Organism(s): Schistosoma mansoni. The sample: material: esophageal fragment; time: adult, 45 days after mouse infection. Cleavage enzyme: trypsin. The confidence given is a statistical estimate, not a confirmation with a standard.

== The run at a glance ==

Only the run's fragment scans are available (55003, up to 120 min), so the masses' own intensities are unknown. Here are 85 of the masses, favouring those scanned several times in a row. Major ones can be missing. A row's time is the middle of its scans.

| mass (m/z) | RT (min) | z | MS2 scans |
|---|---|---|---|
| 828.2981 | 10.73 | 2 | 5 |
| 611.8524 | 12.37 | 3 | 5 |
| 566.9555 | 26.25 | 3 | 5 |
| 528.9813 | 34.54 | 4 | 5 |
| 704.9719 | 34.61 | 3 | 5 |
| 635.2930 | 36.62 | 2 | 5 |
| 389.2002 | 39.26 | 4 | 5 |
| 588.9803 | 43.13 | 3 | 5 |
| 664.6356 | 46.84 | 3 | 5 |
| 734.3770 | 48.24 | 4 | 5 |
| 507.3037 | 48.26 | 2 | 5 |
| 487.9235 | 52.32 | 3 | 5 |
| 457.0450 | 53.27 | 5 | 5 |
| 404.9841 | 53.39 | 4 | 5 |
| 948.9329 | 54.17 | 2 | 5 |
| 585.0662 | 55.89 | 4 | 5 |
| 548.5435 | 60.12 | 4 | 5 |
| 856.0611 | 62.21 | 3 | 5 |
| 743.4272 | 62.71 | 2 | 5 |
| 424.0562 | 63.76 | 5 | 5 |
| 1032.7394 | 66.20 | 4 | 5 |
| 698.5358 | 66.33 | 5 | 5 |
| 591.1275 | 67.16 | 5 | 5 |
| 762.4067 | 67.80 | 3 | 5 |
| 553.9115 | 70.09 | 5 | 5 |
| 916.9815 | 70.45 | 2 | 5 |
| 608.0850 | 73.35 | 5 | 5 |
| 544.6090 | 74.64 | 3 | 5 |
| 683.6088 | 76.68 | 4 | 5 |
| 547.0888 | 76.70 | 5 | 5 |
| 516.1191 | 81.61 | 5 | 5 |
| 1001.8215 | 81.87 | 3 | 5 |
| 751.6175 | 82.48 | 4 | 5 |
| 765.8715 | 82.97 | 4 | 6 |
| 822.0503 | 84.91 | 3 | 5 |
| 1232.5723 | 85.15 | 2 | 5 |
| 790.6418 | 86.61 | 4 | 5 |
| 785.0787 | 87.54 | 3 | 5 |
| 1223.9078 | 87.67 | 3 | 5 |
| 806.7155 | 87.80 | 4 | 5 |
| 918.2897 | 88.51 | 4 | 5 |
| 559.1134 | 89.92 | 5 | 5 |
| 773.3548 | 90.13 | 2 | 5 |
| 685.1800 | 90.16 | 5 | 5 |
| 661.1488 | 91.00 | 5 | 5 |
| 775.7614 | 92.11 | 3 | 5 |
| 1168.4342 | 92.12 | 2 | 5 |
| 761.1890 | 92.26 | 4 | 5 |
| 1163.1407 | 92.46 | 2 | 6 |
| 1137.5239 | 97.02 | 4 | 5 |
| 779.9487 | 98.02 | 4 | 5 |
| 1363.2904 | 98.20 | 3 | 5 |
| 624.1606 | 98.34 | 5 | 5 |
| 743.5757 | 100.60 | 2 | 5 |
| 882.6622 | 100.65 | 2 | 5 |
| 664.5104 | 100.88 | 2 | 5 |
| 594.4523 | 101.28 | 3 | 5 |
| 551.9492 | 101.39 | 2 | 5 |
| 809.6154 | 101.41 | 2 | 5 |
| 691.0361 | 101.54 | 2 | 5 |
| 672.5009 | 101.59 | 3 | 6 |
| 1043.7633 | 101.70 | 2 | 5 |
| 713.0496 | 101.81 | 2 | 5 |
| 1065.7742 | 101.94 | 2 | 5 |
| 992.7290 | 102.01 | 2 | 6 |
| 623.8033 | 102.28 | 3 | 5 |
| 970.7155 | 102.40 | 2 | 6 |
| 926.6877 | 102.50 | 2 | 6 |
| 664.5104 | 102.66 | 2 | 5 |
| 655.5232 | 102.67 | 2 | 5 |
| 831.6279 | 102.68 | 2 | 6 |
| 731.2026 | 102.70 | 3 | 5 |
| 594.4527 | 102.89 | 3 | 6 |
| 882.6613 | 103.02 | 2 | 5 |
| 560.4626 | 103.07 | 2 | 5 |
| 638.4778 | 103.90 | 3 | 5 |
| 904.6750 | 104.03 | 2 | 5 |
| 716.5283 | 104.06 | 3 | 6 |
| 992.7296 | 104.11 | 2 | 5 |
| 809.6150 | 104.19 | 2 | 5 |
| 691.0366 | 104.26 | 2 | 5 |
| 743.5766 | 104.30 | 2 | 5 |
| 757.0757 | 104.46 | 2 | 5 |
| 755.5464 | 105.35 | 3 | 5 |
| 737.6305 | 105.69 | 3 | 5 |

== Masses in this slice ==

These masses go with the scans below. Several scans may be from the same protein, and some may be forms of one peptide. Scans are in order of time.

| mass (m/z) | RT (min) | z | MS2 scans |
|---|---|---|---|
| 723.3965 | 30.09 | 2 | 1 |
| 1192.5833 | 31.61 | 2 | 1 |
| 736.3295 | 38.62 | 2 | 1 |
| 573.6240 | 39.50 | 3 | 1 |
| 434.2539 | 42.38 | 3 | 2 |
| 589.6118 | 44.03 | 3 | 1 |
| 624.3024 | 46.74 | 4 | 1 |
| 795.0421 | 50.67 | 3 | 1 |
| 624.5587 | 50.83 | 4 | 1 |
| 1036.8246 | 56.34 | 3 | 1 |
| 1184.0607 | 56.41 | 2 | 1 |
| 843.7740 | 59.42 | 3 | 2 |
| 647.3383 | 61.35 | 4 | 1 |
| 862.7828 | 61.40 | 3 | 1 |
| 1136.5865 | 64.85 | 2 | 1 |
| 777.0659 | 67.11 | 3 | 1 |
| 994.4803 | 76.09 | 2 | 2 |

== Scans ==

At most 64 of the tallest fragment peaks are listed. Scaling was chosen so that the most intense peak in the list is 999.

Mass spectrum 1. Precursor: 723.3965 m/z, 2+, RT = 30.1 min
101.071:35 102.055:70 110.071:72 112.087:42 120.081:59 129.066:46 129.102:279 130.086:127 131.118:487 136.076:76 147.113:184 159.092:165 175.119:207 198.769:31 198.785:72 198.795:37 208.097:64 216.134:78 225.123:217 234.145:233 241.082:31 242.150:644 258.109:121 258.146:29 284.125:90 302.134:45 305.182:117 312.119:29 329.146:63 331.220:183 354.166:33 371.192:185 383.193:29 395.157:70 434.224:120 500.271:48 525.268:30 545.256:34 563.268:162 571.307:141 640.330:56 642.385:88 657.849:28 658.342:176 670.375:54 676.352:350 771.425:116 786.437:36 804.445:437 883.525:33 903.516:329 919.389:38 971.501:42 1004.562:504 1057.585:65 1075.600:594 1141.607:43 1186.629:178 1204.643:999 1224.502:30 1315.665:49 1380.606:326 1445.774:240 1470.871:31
ID: LQEATVKLEEASK (99%)
Protein: Tropomyosin-2 (P42638)
Marked peaks:
y11 1204.643
b2 242.150
y10 1075.600
y9 1004.562
y7 804.445
y6 676.352
y8 903.516
y1-H2O 129.102
y2 234.145
b2-NH3 225.123
b3 371.192
y1 147.113
y11-H2O 1186.629
y6-H2O 658.342
y5 563.268
b10++ 571.307
y1-NH3 130.086
QE internal 258.109
y4 434.224
y3 305.182
EAT-H2O internal 284.125
y2-H2O 216.134
immonium E 102.055
y10-H2O 1057.585
QEA internal 329.146
y12-NH3 1315.665
KLEE internal 500.271
EAT internal 302.134
b10 1141.607
y7-H2O 786.437
immonium Q 101.071
y5-H2O 545.256
b3-NH3 354.166
b8 883.525
b5-H2O 525.268
y12-H2O++ 657.849

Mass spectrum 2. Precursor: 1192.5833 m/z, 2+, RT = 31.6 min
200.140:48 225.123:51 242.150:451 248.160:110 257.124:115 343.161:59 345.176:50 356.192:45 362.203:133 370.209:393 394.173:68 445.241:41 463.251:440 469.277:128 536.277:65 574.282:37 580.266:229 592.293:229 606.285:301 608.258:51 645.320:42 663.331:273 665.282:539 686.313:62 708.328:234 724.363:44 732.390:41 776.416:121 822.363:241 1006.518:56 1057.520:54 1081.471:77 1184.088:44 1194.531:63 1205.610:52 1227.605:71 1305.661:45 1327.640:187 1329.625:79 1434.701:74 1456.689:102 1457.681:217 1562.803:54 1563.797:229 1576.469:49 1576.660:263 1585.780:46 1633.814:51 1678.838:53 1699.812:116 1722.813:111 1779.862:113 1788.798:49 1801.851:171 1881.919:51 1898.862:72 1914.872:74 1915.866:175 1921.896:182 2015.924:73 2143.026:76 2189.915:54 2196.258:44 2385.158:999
ID: IQQVDTDKETAQTQLAETNTK, carrying a sodium ion in place of a proton (+21.982 Da) at an undetermined site (90%)
Protein: Tropomyosin-2 (P42638)
Marked peaks:
b2 242.150
y4 463.251
b3 370.209
y6 663.331
b7 822.363
y5 592.293
b17 1921.896
y3 362.203
b4 469.277
y7 776.416
y15 1699.812
QQ internal 257.124
y2 248.160
y19 2143.026
y13 1434.701
y17-NH3 1898.862
QVD internal 343.161
y14 1562.803
b2-NH3 225.123
y3-NH3 345.176
QQV internal 356.192
y12 1305.661
y6-H2O 645.320
y4-H2O 445.241
y5-H2O 574.282

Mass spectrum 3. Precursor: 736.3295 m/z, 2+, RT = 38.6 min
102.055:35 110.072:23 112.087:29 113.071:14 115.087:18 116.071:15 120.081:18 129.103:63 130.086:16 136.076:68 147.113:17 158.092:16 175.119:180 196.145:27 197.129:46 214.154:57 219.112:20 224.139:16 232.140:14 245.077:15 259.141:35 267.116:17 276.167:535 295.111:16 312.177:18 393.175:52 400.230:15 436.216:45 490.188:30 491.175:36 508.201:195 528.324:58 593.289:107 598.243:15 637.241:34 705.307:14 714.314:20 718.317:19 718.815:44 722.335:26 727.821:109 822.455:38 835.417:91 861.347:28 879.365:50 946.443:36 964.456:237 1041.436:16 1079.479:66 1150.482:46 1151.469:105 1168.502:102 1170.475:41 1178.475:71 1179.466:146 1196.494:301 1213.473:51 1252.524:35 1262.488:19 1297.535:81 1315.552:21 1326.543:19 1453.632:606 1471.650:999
ID: QLEDELESTETR, carrying a sodium ion in place of a proton (+21.982 Da) at an undetermined site (90%)
Protein: Tropomyosin-2 (P42638)
Marked peaks:
precursor 1471.650
y2 276.167
b10 1196.494
y8 964.456
b4 508.201
y1 175.119
b10-NH3 1179.466
precursor-NH3++ 727.821
y5 593.289
a10 1168.502
y7 835.417
b11 1297.535
b10-H2O 1178.475
y9 1079.479
a2 214.154
b3 393.175
y10-NH3 1213.473
b7 879.365
b4-NH3 491.175
y8-H2O 946.443
y2-NH3 259.141
immonium E 102.055
b5 637.241
b4-H2O 490.188
immonium R-NH3 112.087
y6 722.335
b2-H2O 224.139
y1-NH3 158.092
DE internal 245.077
y6-NH3 705.307

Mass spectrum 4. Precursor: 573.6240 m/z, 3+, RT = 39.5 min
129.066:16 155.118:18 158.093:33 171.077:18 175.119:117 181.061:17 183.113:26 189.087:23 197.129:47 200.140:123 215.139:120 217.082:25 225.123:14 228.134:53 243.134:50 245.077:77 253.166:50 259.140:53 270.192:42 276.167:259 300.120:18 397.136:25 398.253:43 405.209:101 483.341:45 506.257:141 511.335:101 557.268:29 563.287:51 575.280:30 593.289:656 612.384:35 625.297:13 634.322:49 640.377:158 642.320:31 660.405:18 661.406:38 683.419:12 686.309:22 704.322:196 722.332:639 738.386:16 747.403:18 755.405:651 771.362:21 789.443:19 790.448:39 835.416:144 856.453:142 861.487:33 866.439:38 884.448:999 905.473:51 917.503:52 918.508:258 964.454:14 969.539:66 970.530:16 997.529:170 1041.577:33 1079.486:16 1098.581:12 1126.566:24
Relative to scan 3, the neutral mass is about 247.21 Da heavier. Shared peaks include scan 3's y1, y2, y5, y6, y7, y8 and y9. Moved by the same mass: scan 3's b3 to 640.377 (b5 here), b4 to 755.405 (b6 here), b5 to 884.448 (b7 here), b7 to 1126.566 (b9 here).
ID: IRQLEDELESTETR (99%)
Protein: Tropomyosin-2 (P42638)
Marked peaks:
b7 884.448
y5 593.289
b6 755.405
y6 722.332
y2 276.167
y6-H2O 704.322
b8 997.529
b5 640.377
y7 835.416
a7 856.453
y4 506.257
y1 175.119
y3 405.209
b4 511.335
ED internal 245.077
a8 969.539
y2-NH3 259.140
b2-NH3 253.166
a4 483.341
b3 398.253
b2 270.192
b7-H2O 866.439
a5 612.384
y1-NH3 158.093
y5-H2O 575.280
ES internal 217.082
b9 1126.566
ST internal 189.087
ST-H2O internal 171.077
y9 1079.486
y8 964.454
a9 1098.581
Probable second peptide in the scan: EISALAPSTMK (2+, m/z 574.31): b2 243.134, y5 563.287, y6 634.322, y7 747.403, y9 905.473

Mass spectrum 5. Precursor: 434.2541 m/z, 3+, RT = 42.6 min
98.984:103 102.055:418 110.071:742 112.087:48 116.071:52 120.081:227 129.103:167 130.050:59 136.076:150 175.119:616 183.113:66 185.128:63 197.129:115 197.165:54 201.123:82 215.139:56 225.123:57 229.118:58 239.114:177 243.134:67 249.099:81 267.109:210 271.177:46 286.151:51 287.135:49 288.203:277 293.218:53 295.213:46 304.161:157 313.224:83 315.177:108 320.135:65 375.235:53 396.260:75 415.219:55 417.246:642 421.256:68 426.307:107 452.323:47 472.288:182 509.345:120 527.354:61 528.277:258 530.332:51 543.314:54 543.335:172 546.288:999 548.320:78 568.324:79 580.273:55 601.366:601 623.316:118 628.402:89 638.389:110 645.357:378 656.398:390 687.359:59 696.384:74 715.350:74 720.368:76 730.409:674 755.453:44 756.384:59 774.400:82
ID: KLAITEVELER (99%)
Protein: Tropomyosin-2 (P42638)
Marked peaks:
y4 546.288
y3 417.246
y1 175.119
immonium E 102.055
b6 656.398
y5 645.357
y4-H2O 528.277
y2 304.161
b5-H2O 509.345
IT-H2O internal 197.129
b6-H2O 638.389
b4 426.307
a6 628.402
b3 313.224
EV-CO internal 201.123
y6 774.400
EL internal 243.134
LA internal 185.128
b5 527.354
y6-H2O 756.384
EV internal 229.118
EL-H2O internal 225.123
IT internal 215.139
AITE internal 415.219
y2-H2O 286.151
y2-NH3 287.135
immonium R-NH3 112.087
b3-H2O 295.213

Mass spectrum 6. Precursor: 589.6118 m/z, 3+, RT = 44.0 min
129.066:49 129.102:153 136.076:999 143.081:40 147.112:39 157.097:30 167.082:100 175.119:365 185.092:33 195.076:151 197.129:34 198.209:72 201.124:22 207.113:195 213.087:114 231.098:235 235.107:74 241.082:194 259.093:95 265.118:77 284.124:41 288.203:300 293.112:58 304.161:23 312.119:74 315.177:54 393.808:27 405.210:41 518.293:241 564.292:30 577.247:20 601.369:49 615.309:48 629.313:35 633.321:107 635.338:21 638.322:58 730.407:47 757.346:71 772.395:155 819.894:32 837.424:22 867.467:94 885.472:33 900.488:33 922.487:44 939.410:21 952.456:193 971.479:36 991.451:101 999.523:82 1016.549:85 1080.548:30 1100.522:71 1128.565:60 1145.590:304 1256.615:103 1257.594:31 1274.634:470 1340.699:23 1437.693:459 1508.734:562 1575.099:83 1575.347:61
ID: EEAYEENIRDLTER (99%)
Protein: Tropomyosin-2 (P42638)
Marked peaks:
immonium Y 136.076
y12 1508.734
y10 1274.634
y11 1437.693
y1 175.119
y9 1145.590
y4 518.293
a2 231.098
AY-CO internal 207.113
b2-H2O 241.082
y6-NH3 772.395
y5 633.321
y10-H2O 1256.615
b2 259.093
y8 1016.549
y8-NH3 999.523
YE-CO internal 265.118
AY internal 235.107
b3-H2O 312.119
y9-NH3 1128.565
YE internal 293.112
y5-H2O 615.309
y3 405.210
y10-NH3++ 629.313
y7-NH3 885.472
y9-H2O++ 564.292
y2 304.161

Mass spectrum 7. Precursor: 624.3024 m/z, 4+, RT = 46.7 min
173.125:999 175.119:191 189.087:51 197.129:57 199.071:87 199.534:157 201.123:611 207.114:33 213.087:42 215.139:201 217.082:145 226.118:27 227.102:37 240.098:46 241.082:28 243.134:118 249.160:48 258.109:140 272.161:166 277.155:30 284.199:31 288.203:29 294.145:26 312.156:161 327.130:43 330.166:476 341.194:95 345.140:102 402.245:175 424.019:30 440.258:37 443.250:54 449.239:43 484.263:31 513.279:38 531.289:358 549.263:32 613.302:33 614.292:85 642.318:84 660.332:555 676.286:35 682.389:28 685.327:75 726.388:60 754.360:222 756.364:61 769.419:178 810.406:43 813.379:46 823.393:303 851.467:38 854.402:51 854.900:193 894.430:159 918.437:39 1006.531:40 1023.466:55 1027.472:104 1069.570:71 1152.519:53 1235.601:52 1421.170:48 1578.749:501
ID: SLEISEQEAAQREEAYEENIR (90%)
Protein: Tropomyosin-2 (P42638)
Marked peaks:
b2 201.123
y5 660.332
y13 1578.749
b3 330.166
y4 531.289
y6 823.393
y12++ 754.360
LE-CO internal 215.139
y1 175.119
y3 402.245
b3-H2O 312.156
y7 894.430
SE internal 217.082
EQ internal 258.109
LE internal 243.134
SEQ internal 345.140
SE-H2O internal 199.071
y5-H2O 642.318
y8 1023.466
b4 443.250
y9 1152.519
y14++ 854.402
SE-CO internal 189.087
EQ-H2O internal 240.098
SEQ-H2O internal 327.130
y15++ 918.437
y4-H2O 513.279
y2 288.203

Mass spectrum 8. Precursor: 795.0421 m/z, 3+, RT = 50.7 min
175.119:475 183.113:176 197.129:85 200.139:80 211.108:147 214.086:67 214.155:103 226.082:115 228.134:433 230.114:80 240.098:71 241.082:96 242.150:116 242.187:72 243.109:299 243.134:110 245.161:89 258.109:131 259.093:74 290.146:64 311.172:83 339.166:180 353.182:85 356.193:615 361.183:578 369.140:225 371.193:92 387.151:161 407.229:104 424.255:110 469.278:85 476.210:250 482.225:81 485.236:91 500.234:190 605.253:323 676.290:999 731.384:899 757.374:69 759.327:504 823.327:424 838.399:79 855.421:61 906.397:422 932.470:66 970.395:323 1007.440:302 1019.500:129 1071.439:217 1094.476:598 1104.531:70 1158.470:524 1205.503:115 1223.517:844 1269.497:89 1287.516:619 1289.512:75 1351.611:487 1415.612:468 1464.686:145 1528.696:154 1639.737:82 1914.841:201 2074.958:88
ID: INQLEEQLKESTFM(+15.99)AEDADR (99%)
Protein: Tropomyosin-2 (P42638)
Marked peaks:
y6 676.290
y11-CH4SO 1223.517
y11 1287.516
b3 356.193
y10-CH4SO 1094.476
y3 361.183
y10 1158.470
y7-CH4SO 759.327
y12-CH4SO 1351.611
y1 175.119
y12 1415.612
b2 228.134
y7 823.327
y8-CH4SO 906.397
y5 605.253
y8 970.395
y9-CH4SO 1007.440
NQ internal 243.109
y4 476.210
EEQ-H2O internal 369.140
y9 1071.439
y16 1914.841
QLEE internal 500.234
b3-NH3 339.166
EEQ internal 387.151
y13 1528.696
b2-NH3 211.108
EQ internal 258.109
QL internal 242.150
LE internal 243.134
QL-CO internal 214.155
EE-H2O internal 241.082
QLE internal 371.193
NQLE internal 485.236
y11-H2O 1269.497
QLE-H2O internal 353.182
b4 469.278
y14-NH3 1639.737
EQ-CO internal 230.114
a2 200.139
b7-NH3 838.399
EE internal 259.093
LK internal 242.187
EQ-H2O internal 240.098
y2 290.146
b7 855.421

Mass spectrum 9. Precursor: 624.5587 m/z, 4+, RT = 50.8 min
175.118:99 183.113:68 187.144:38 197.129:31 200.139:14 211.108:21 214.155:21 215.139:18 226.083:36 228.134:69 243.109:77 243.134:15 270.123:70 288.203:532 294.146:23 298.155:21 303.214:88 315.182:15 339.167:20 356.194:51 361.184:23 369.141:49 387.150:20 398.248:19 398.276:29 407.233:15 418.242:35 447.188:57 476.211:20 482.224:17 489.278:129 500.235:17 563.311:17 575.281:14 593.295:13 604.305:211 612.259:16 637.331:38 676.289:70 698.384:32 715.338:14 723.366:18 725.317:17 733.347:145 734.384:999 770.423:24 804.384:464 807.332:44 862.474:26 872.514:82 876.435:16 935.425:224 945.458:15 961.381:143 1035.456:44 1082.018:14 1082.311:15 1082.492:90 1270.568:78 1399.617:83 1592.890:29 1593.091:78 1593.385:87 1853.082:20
Relative to scan 8, this peptide measures about 112.10 Da heavier. Shared peaks include that scan's b2 and b3. Moved by the same mass: that scan's y7 to 935.425 (y8 here), y8 to 1082.492 (y9 here), y10 to 1270.568 (y11 here), y11 to 1399.617 (y12 here).
ID: INQLEEQLKESTFMAEDADRK (99%)
Protein: Tropomyosin-2 (P42638)
Marked peaks:
y7 804.384
y8 935.425
y5 604.305
y6 733.347
y4 489.278
y9 1082.492
y2 303.214
y12 1399.617
y11 1270.568
b2 228.134
b3 356.194
EEQ-H2O internal 369.141
y3 418.242
y5-NH3++ 294.146
b2-NH3 211.108
EEQ internal 387.150
b3-NH3 339.167
QLEE internal 500.235
y6-H2O 715.338
a2 200.139

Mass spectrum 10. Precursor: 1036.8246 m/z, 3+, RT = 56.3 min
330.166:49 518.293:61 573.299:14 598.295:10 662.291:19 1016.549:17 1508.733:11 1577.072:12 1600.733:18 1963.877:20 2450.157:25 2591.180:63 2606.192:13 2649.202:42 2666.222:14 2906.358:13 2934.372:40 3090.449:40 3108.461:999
Compared with scan 6, this peptide measures about 1341.64 Da heavier. Shared peaks include that scan's y4, y8 and y12. Moved by the same mass: scan 6's b2 to 1600.733 (b14 here).
ID: SLEISEQEAAQREEAYEENIRDLTER (90%)
Protein: Tropomyosin-2 (P42638)
Marked peaks:
precursor 3108.461
b22 2591.180
y4 518.293
b3 330.166
y22-NH3 2649.202
b25 2934.372
y20 2450.157
b17 1963.877
b14 1600.733
y8 1016.549
y9++ 573.299
y22 2666.222
a25 2906.358
y12 1508.733

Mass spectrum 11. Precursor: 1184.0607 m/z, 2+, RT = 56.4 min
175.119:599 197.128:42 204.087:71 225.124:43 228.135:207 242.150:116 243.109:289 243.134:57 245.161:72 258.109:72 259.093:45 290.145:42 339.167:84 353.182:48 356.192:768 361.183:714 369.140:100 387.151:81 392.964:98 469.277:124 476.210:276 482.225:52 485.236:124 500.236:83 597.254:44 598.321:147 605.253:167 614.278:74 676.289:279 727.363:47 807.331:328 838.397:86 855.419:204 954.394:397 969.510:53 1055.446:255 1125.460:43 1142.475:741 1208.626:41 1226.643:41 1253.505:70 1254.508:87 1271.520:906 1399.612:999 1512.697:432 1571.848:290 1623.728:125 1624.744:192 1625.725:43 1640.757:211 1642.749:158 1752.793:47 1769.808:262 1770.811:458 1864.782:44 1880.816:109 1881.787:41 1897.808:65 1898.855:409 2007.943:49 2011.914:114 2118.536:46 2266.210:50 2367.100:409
Relative to scan 8, the neutral mass is about 16.00 Da lighter. Recurring here: scan 8's b4, b7, y1, y2, y3, y4, y5 and y6. Moved by the same mass: that scan's y7 to 807.331, y8 to 954.394, y9 to 1055.446, y10 to 1142.475, y11 to 1271.520.
ID: INQLEEQLKESTFMAEDADR (99%)
Protein: Tropomyosin-2 (P42638)
Marked peaks:
y12 1399.612
y11 1271.520
b3 356.192
y10 1142.475
y3 361.183
y1 175.119
y15 M+1 1770.811
y13 1512.697
y16 1898.855
precursor 2367.100
y8 954.394
y7 807.331
NQ internal 243.109
y6 676.289
y4 476.210
y15 1769.808
y9 1055.446
y14 1640.757
b2 228.135
b7 855.419
y14-NH3 M+1 1624.744
y5 605.253
b5 598.321
y14-NH3 1623.728
NQLE internal 485.236
b4 469.277
QL internal 242.150
y17 2011.914
y16-H2O 1880.816
EEQ-H2O internal 369.140
y11-H2O M+1 1254.508
b7-NH3 838.397
b3-NH3 339.167
QLEE internal 500.236
EEQ internal 387.151
EQ internal 258.109
y11-H2O 1253.505
LE internal 243.134
b6 727.363
EE internal 259.093
LE-H2O internal 225.124
y10-NH3 1125.460
y2 290.145
b10-NH3 1208.626

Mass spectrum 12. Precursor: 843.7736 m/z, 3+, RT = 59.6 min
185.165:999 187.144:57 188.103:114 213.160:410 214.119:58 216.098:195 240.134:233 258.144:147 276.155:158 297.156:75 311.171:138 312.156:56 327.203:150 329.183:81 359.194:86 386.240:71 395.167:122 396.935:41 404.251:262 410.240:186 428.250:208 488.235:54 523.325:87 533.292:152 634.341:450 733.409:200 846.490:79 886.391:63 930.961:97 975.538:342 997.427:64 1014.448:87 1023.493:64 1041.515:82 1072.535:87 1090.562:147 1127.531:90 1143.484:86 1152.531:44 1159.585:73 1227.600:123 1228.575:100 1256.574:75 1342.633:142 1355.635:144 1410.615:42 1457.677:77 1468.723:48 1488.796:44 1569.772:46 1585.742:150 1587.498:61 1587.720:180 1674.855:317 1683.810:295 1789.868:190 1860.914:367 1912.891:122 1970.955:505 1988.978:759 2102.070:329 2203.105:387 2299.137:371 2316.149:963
ID: LVNTLQADADRLEDELVTEKEK (99%)
Protein: Tropomyosin-2 (P42638)
Marked peaks:
a2 185.165
y17 1988.978
y17-H2O 1970.955
y5 634.341
b2 213.160
y19 2203.105
y20-H2O 2299.137
y16 1860.914
y8 975.538
y18 2102.070
y14 1674.855
b15 1683.810
y3 404.251
b4 428.250
y6 733.409
NT internal 216.098
y15 1789.868
b4-H2O 410.240
y2 276.155
y4 533.292
b3 327.203
y2-H2O 258.144
y9 1090.562
NTL-H2O internal 311.171
NT-CO internal 188.103
y16++ 930.961
b5-H2O 523.325
TEK internal 359.194
b10 1041.515
NTL internal 329.183
y7 846.490
y3-H2O 386.240
VN internal 214.119
TEKE internal 488.235
y12 1488.796

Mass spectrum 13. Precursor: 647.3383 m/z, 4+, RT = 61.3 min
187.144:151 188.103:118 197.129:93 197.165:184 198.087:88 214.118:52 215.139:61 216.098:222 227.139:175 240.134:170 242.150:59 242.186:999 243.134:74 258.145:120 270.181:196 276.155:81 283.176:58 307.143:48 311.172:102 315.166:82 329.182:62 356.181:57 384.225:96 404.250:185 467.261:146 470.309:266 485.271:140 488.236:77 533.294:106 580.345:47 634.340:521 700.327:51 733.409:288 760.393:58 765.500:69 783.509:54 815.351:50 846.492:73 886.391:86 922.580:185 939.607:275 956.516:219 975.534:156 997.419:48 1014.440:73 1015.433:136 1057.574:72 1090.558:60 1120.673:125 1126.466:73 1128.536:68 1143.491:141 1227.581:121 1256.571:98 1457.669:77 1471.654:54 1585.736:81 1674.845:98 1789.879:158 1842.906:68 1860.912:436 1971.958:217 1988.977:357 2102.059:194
Against scan 12, the neutral mass is about 57.03 Da heavier. Recurring here: scan 12's y7, y8, y9, y14, y15, y16, y17 and y18. Moved by the same mass: that scan's b2 to 270.181, b3 to 384.225, b4 to 485.271.
ID: (+57.02)-LVNTLQADADRLEDELVTEKEK (70%)
Protein: Tropomyosin-2 (P42638), if the peptide is right
Marked peaks:
a2 242.186
y5 634.340
y16 1860.912
y17 1988.977
y6 733.409
NT internal 216.098
y17-NH3 1971.958
b2 270.181
y18 2102.059
y3 404.250
y15 1789.879
y8 975.534
TL-CO internal 187.144
b4-H2O 467.261
b4 485.271
y2-H2O 258.145
NT-CO internal 188.103
y4 533.294
NTL-H2O internal 311.172
y14 1674.845
b3 384.225
TL-H2O internal 197.129
NT-H2O internal 198.087
VNT internal 315.166
y2 276.155
TEKE internal 488.236
LE internal 243.134
y7 846.492
y16-H2O 1842.906
NTL internal 329.182
TL internal 215.139
y9 1090.558
LQ internal 242.150
VN internal 214.118
b5-H2O 580.345

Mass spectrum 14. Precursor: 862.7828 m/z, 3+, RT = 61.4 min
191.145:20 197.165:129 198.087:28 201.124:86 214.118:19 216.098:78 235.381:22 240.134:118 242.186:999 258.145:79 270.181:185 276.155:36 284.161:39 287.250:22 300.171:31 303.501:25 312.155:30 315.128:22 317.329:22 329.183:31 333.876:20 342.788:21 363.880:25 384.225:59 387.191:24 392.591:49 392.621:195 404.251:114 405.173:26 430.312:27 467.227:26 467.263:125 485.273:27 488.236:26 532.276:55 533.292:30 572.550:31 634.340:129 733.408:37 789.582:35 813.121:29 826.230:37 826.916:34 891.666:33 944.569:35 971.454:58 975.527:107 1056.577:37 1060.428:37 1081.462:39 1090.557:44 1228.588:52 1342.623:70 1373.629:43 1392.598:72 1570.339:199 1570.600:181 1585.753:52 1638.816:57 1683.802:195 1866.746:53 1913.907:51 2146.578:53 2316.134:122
ID: (+57.02)-LVNTLQADADRLEDELVTEKEK (40%)
Protein: Tropomyosin-2 (P42638), if the peptide is right
Marked peaks:
a2 242.186
b2 270.181
y5 634.340
b4-H2O 467.263
y3 404.251
y8 975.527
VT internal 201.124
y2-H2O 258.145
NT internal 216.098
b3 384.225
y9 1090.557
y6 733.408
y2 276.155
NTL internal 329.183
y4 533.292
NT-H2O internal 198.087
b4 485.273
TEKE internal 488.236
QAD internal 315.128
VN internal 214.118

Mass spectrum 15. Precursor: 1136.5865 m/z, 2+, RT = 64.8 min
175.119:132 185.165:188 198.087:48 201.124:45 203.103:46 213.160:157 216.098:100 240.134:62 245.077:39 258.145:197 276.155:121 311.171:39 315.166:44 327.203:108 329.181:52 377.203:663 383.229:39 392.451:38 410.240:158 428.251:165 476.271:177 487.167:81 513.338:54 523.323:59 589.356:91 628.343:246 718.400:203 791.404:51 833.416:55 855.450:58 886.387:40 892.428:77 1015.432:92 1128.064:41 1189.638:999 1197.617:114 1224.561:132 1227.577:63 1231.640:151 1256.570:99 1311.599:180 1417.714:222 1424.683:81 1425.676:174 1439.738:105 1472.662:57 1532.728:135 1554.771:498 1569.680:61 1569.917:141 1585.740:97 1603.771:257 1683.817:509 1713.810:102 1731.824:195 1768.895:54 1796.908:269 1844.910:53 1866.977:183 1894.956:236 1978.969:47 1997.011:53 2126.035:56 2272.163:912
Compared with scan 12, the neutral mass is about 257.14 Da lighter. The peaks in common include scan 12's b2, b3, b4, b15 and y2. Shifted by that mass: scan 12's y5 to 377.203 (y3 here), y6 to 476.271 (y4 here), y7 to 589.356 (y5 here), y8 to 718.400 (y6 here), y9 to 833.416 (y7 here).
ID: LVNTLQADADRLEDELVTEK (99%)
Protein: Tropomyosin-2 (P42638)
Marked peaks:
precursor 2272.163
y3 377.203
b15 1683.817
b14 1554.771
b16 1796.908
y14 1603.771
y12 1417.714
y6 718.400
y2-H2O 258.145
y15 1731.824
a2 185.165
y4 476.271
b4 428.251
b4-H2O 410.240
b2 213.160
y10 1231.640
y13 1532.728
y2 276.155
b11 1197.617
b3 327.203
b13 1439.738
y15-H2O 1713.810
NT internal 216.098
y14-H2O 1585.740
y5 589.356
b5-H2O 523.323
b8 855.450
b19 2126.035
y7 833.416
a16 1768.895
b18 1997.011
y16 1844.910
NTL internal 329.181
NT-H2O internal 198.087
b18-H2O 1978.969
VT internal 201.124
VNT internal 315.166
precursor-NH3++ 1128.064
ED internal 245.077
NTL-H2O internal 311.171

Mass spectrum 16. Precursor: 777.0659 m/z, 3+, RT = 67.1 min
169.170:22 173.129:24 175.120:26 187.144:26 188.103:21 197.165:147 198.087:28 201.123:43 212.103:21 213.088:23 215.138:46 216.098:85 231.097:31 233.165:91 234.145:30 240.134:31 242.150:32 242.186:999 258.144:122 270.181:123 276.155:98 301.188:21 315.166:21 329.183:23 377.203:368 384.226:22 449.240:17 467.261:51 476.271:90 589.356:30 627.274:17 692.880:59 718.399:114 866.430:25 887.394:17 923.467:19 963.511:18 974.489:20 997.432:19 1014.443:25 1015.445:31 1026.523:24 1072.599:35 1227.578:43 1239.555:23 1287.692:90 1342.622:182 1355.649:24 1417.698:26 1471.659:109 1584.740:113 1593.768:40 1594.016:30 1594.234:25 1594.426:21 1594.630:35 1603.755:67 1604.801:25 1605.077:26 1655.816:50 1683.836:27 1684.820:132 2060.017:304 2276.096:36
Relative to scan 15, the neutral mass is about 57.02 Da heavier. Shared peaks include scan 15's y2, y3, y4, y5 and y6. Moved by the same mass: scan 15's b2 to 270.181, b3 to 384.226.
ID: (+57.02)-LVNTLQADADRLEDELVTEK (65%)
Protein: Tropomyosin-2 (P42638), if the peptide is right
Marked peaks:
a2 242.186
y3 377.203
y18 2060.017
b2 270.181
y2-H2O 258.144
y6 718.399
y2 276.155
y4 476.271
NT internal 216.098
b4-H2O 467.261
TL internal 215.138
VT internal 201.123
LQ internal 242.150
TE internal 231.097
y5 589.356
NT-H2O internal 198.087
TL-CO internal 187.144
y15++ 866.430
VT-CO internal 173.129
NTL internal 329.183
TE-H2O internal 213.088
b3 384.226
NT-CO internal 188.103
VNT internal 315.166

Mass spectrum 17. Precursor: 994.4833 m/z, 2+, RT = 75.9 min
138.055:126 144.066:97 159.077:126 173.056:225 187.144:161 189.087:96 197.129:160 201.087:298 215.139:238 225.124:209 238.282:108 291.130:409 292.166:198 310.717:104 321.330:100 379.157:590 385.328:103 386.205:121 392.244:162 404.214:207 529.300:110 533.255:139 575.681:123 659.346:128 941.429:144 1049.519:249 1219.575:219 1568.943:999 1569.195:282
ID: YKALSEELDSTFAELTGN (90%)
Protein: Tropomyosin-2 (P42638)
Marked peaks:
y3 291.130
b9 1049.519
y2-NH3 173.056
b11-H2O 1219.575
y4 404.214
b2 292.166
y5 533.255
y4-H2O 386.205

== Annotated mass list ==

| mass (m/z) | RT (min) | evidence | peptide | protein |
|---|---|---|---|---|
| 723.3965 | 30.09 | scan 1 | LQEATVKLEEASK | Tropomyosin-2 (P42638) |
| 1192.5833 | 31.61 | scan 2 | IQQVDTDKETAQTQLAETNTK with a sodium ion in place of a proton (+21.982 Da); the site is not settled | Tropomyosin-2 (P42638) |
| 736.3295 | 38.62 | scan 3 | QLEDELESTETR + a sodium ion in place of a proton (+21.982 Da) (site open) | Tropomyosin-2 (P42638) |
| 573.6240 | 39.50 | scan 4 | IRQLEDELESTETR | Tropomyosin-2 (P42638) |
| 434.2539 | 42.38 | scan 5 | KLAITEVELER | Tropomyosin-2 (P42638) |
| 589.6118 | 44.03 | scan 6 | EEAYEENIRDLTER | Tropomyosin-2 (P42638) |
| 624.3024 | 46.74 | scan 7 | SLEISEQEAAQREEAYEENIR | Tropomyosin-2 (P42638) |
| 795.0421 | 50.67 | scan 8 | INQLEEQLKESTFM(+15.99)AEDADR | Tropomyosin-2 (P42638) |
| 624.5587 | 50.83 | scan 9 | INQLEEQLKESTFMAEDADRK | Tropomyosin-2 (P42638) |
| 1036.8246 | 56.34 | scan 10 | SLEISEQEAAQREEAYEENIRDLTER | Tropomyosin-2 (P42638) |
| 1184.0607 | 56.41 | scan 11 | INQLEEQLKESTFMAEDADR | Tropomyosin-2 (P42638) |
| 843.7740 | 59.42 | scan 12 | LVNTLQADADRLEDELVTEKEK | Tropomyosin-2 (P42638) |
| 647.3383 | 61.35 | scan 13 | (+57.02)-LVNTLQADADRLEDELVTEKEK (uncertain) | Tropomyosin-2 (P42638), if the peptide is right |
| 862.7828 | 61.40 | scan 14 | (+57.02)-LVNTLQADADRLEDELVTEKEK (only a guess) | Tropomyosin-2 (P42638), if the peptide is right |
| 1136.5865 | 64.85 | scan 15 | LVNTLQADADRLEDELVTEK | Tropomyosin-2 (P42638) |
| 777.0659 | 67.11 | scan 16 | (+57.02)-LVNTLQADADRLEDELVTEK (uncertain) | Tropomyosin-2 (P42638), if the peptide is right |
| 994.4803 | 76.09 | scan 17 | YKALSEELDSTFAELTGN | Tropomyosin-2 (P42638) |

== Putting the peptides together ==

- Scans 1, 2, 3, 4, 5, 6, 7, 8, 9, 10, 11, 12, 15 and 17: 13 peptides of Tropomyosin-2 (P42638). These scans cover residues 50-70, 92-118, 141-161, 168-178, 206-231 and 245-284 of its 284 residues. Scans 13, 14 and 16 may belong here too.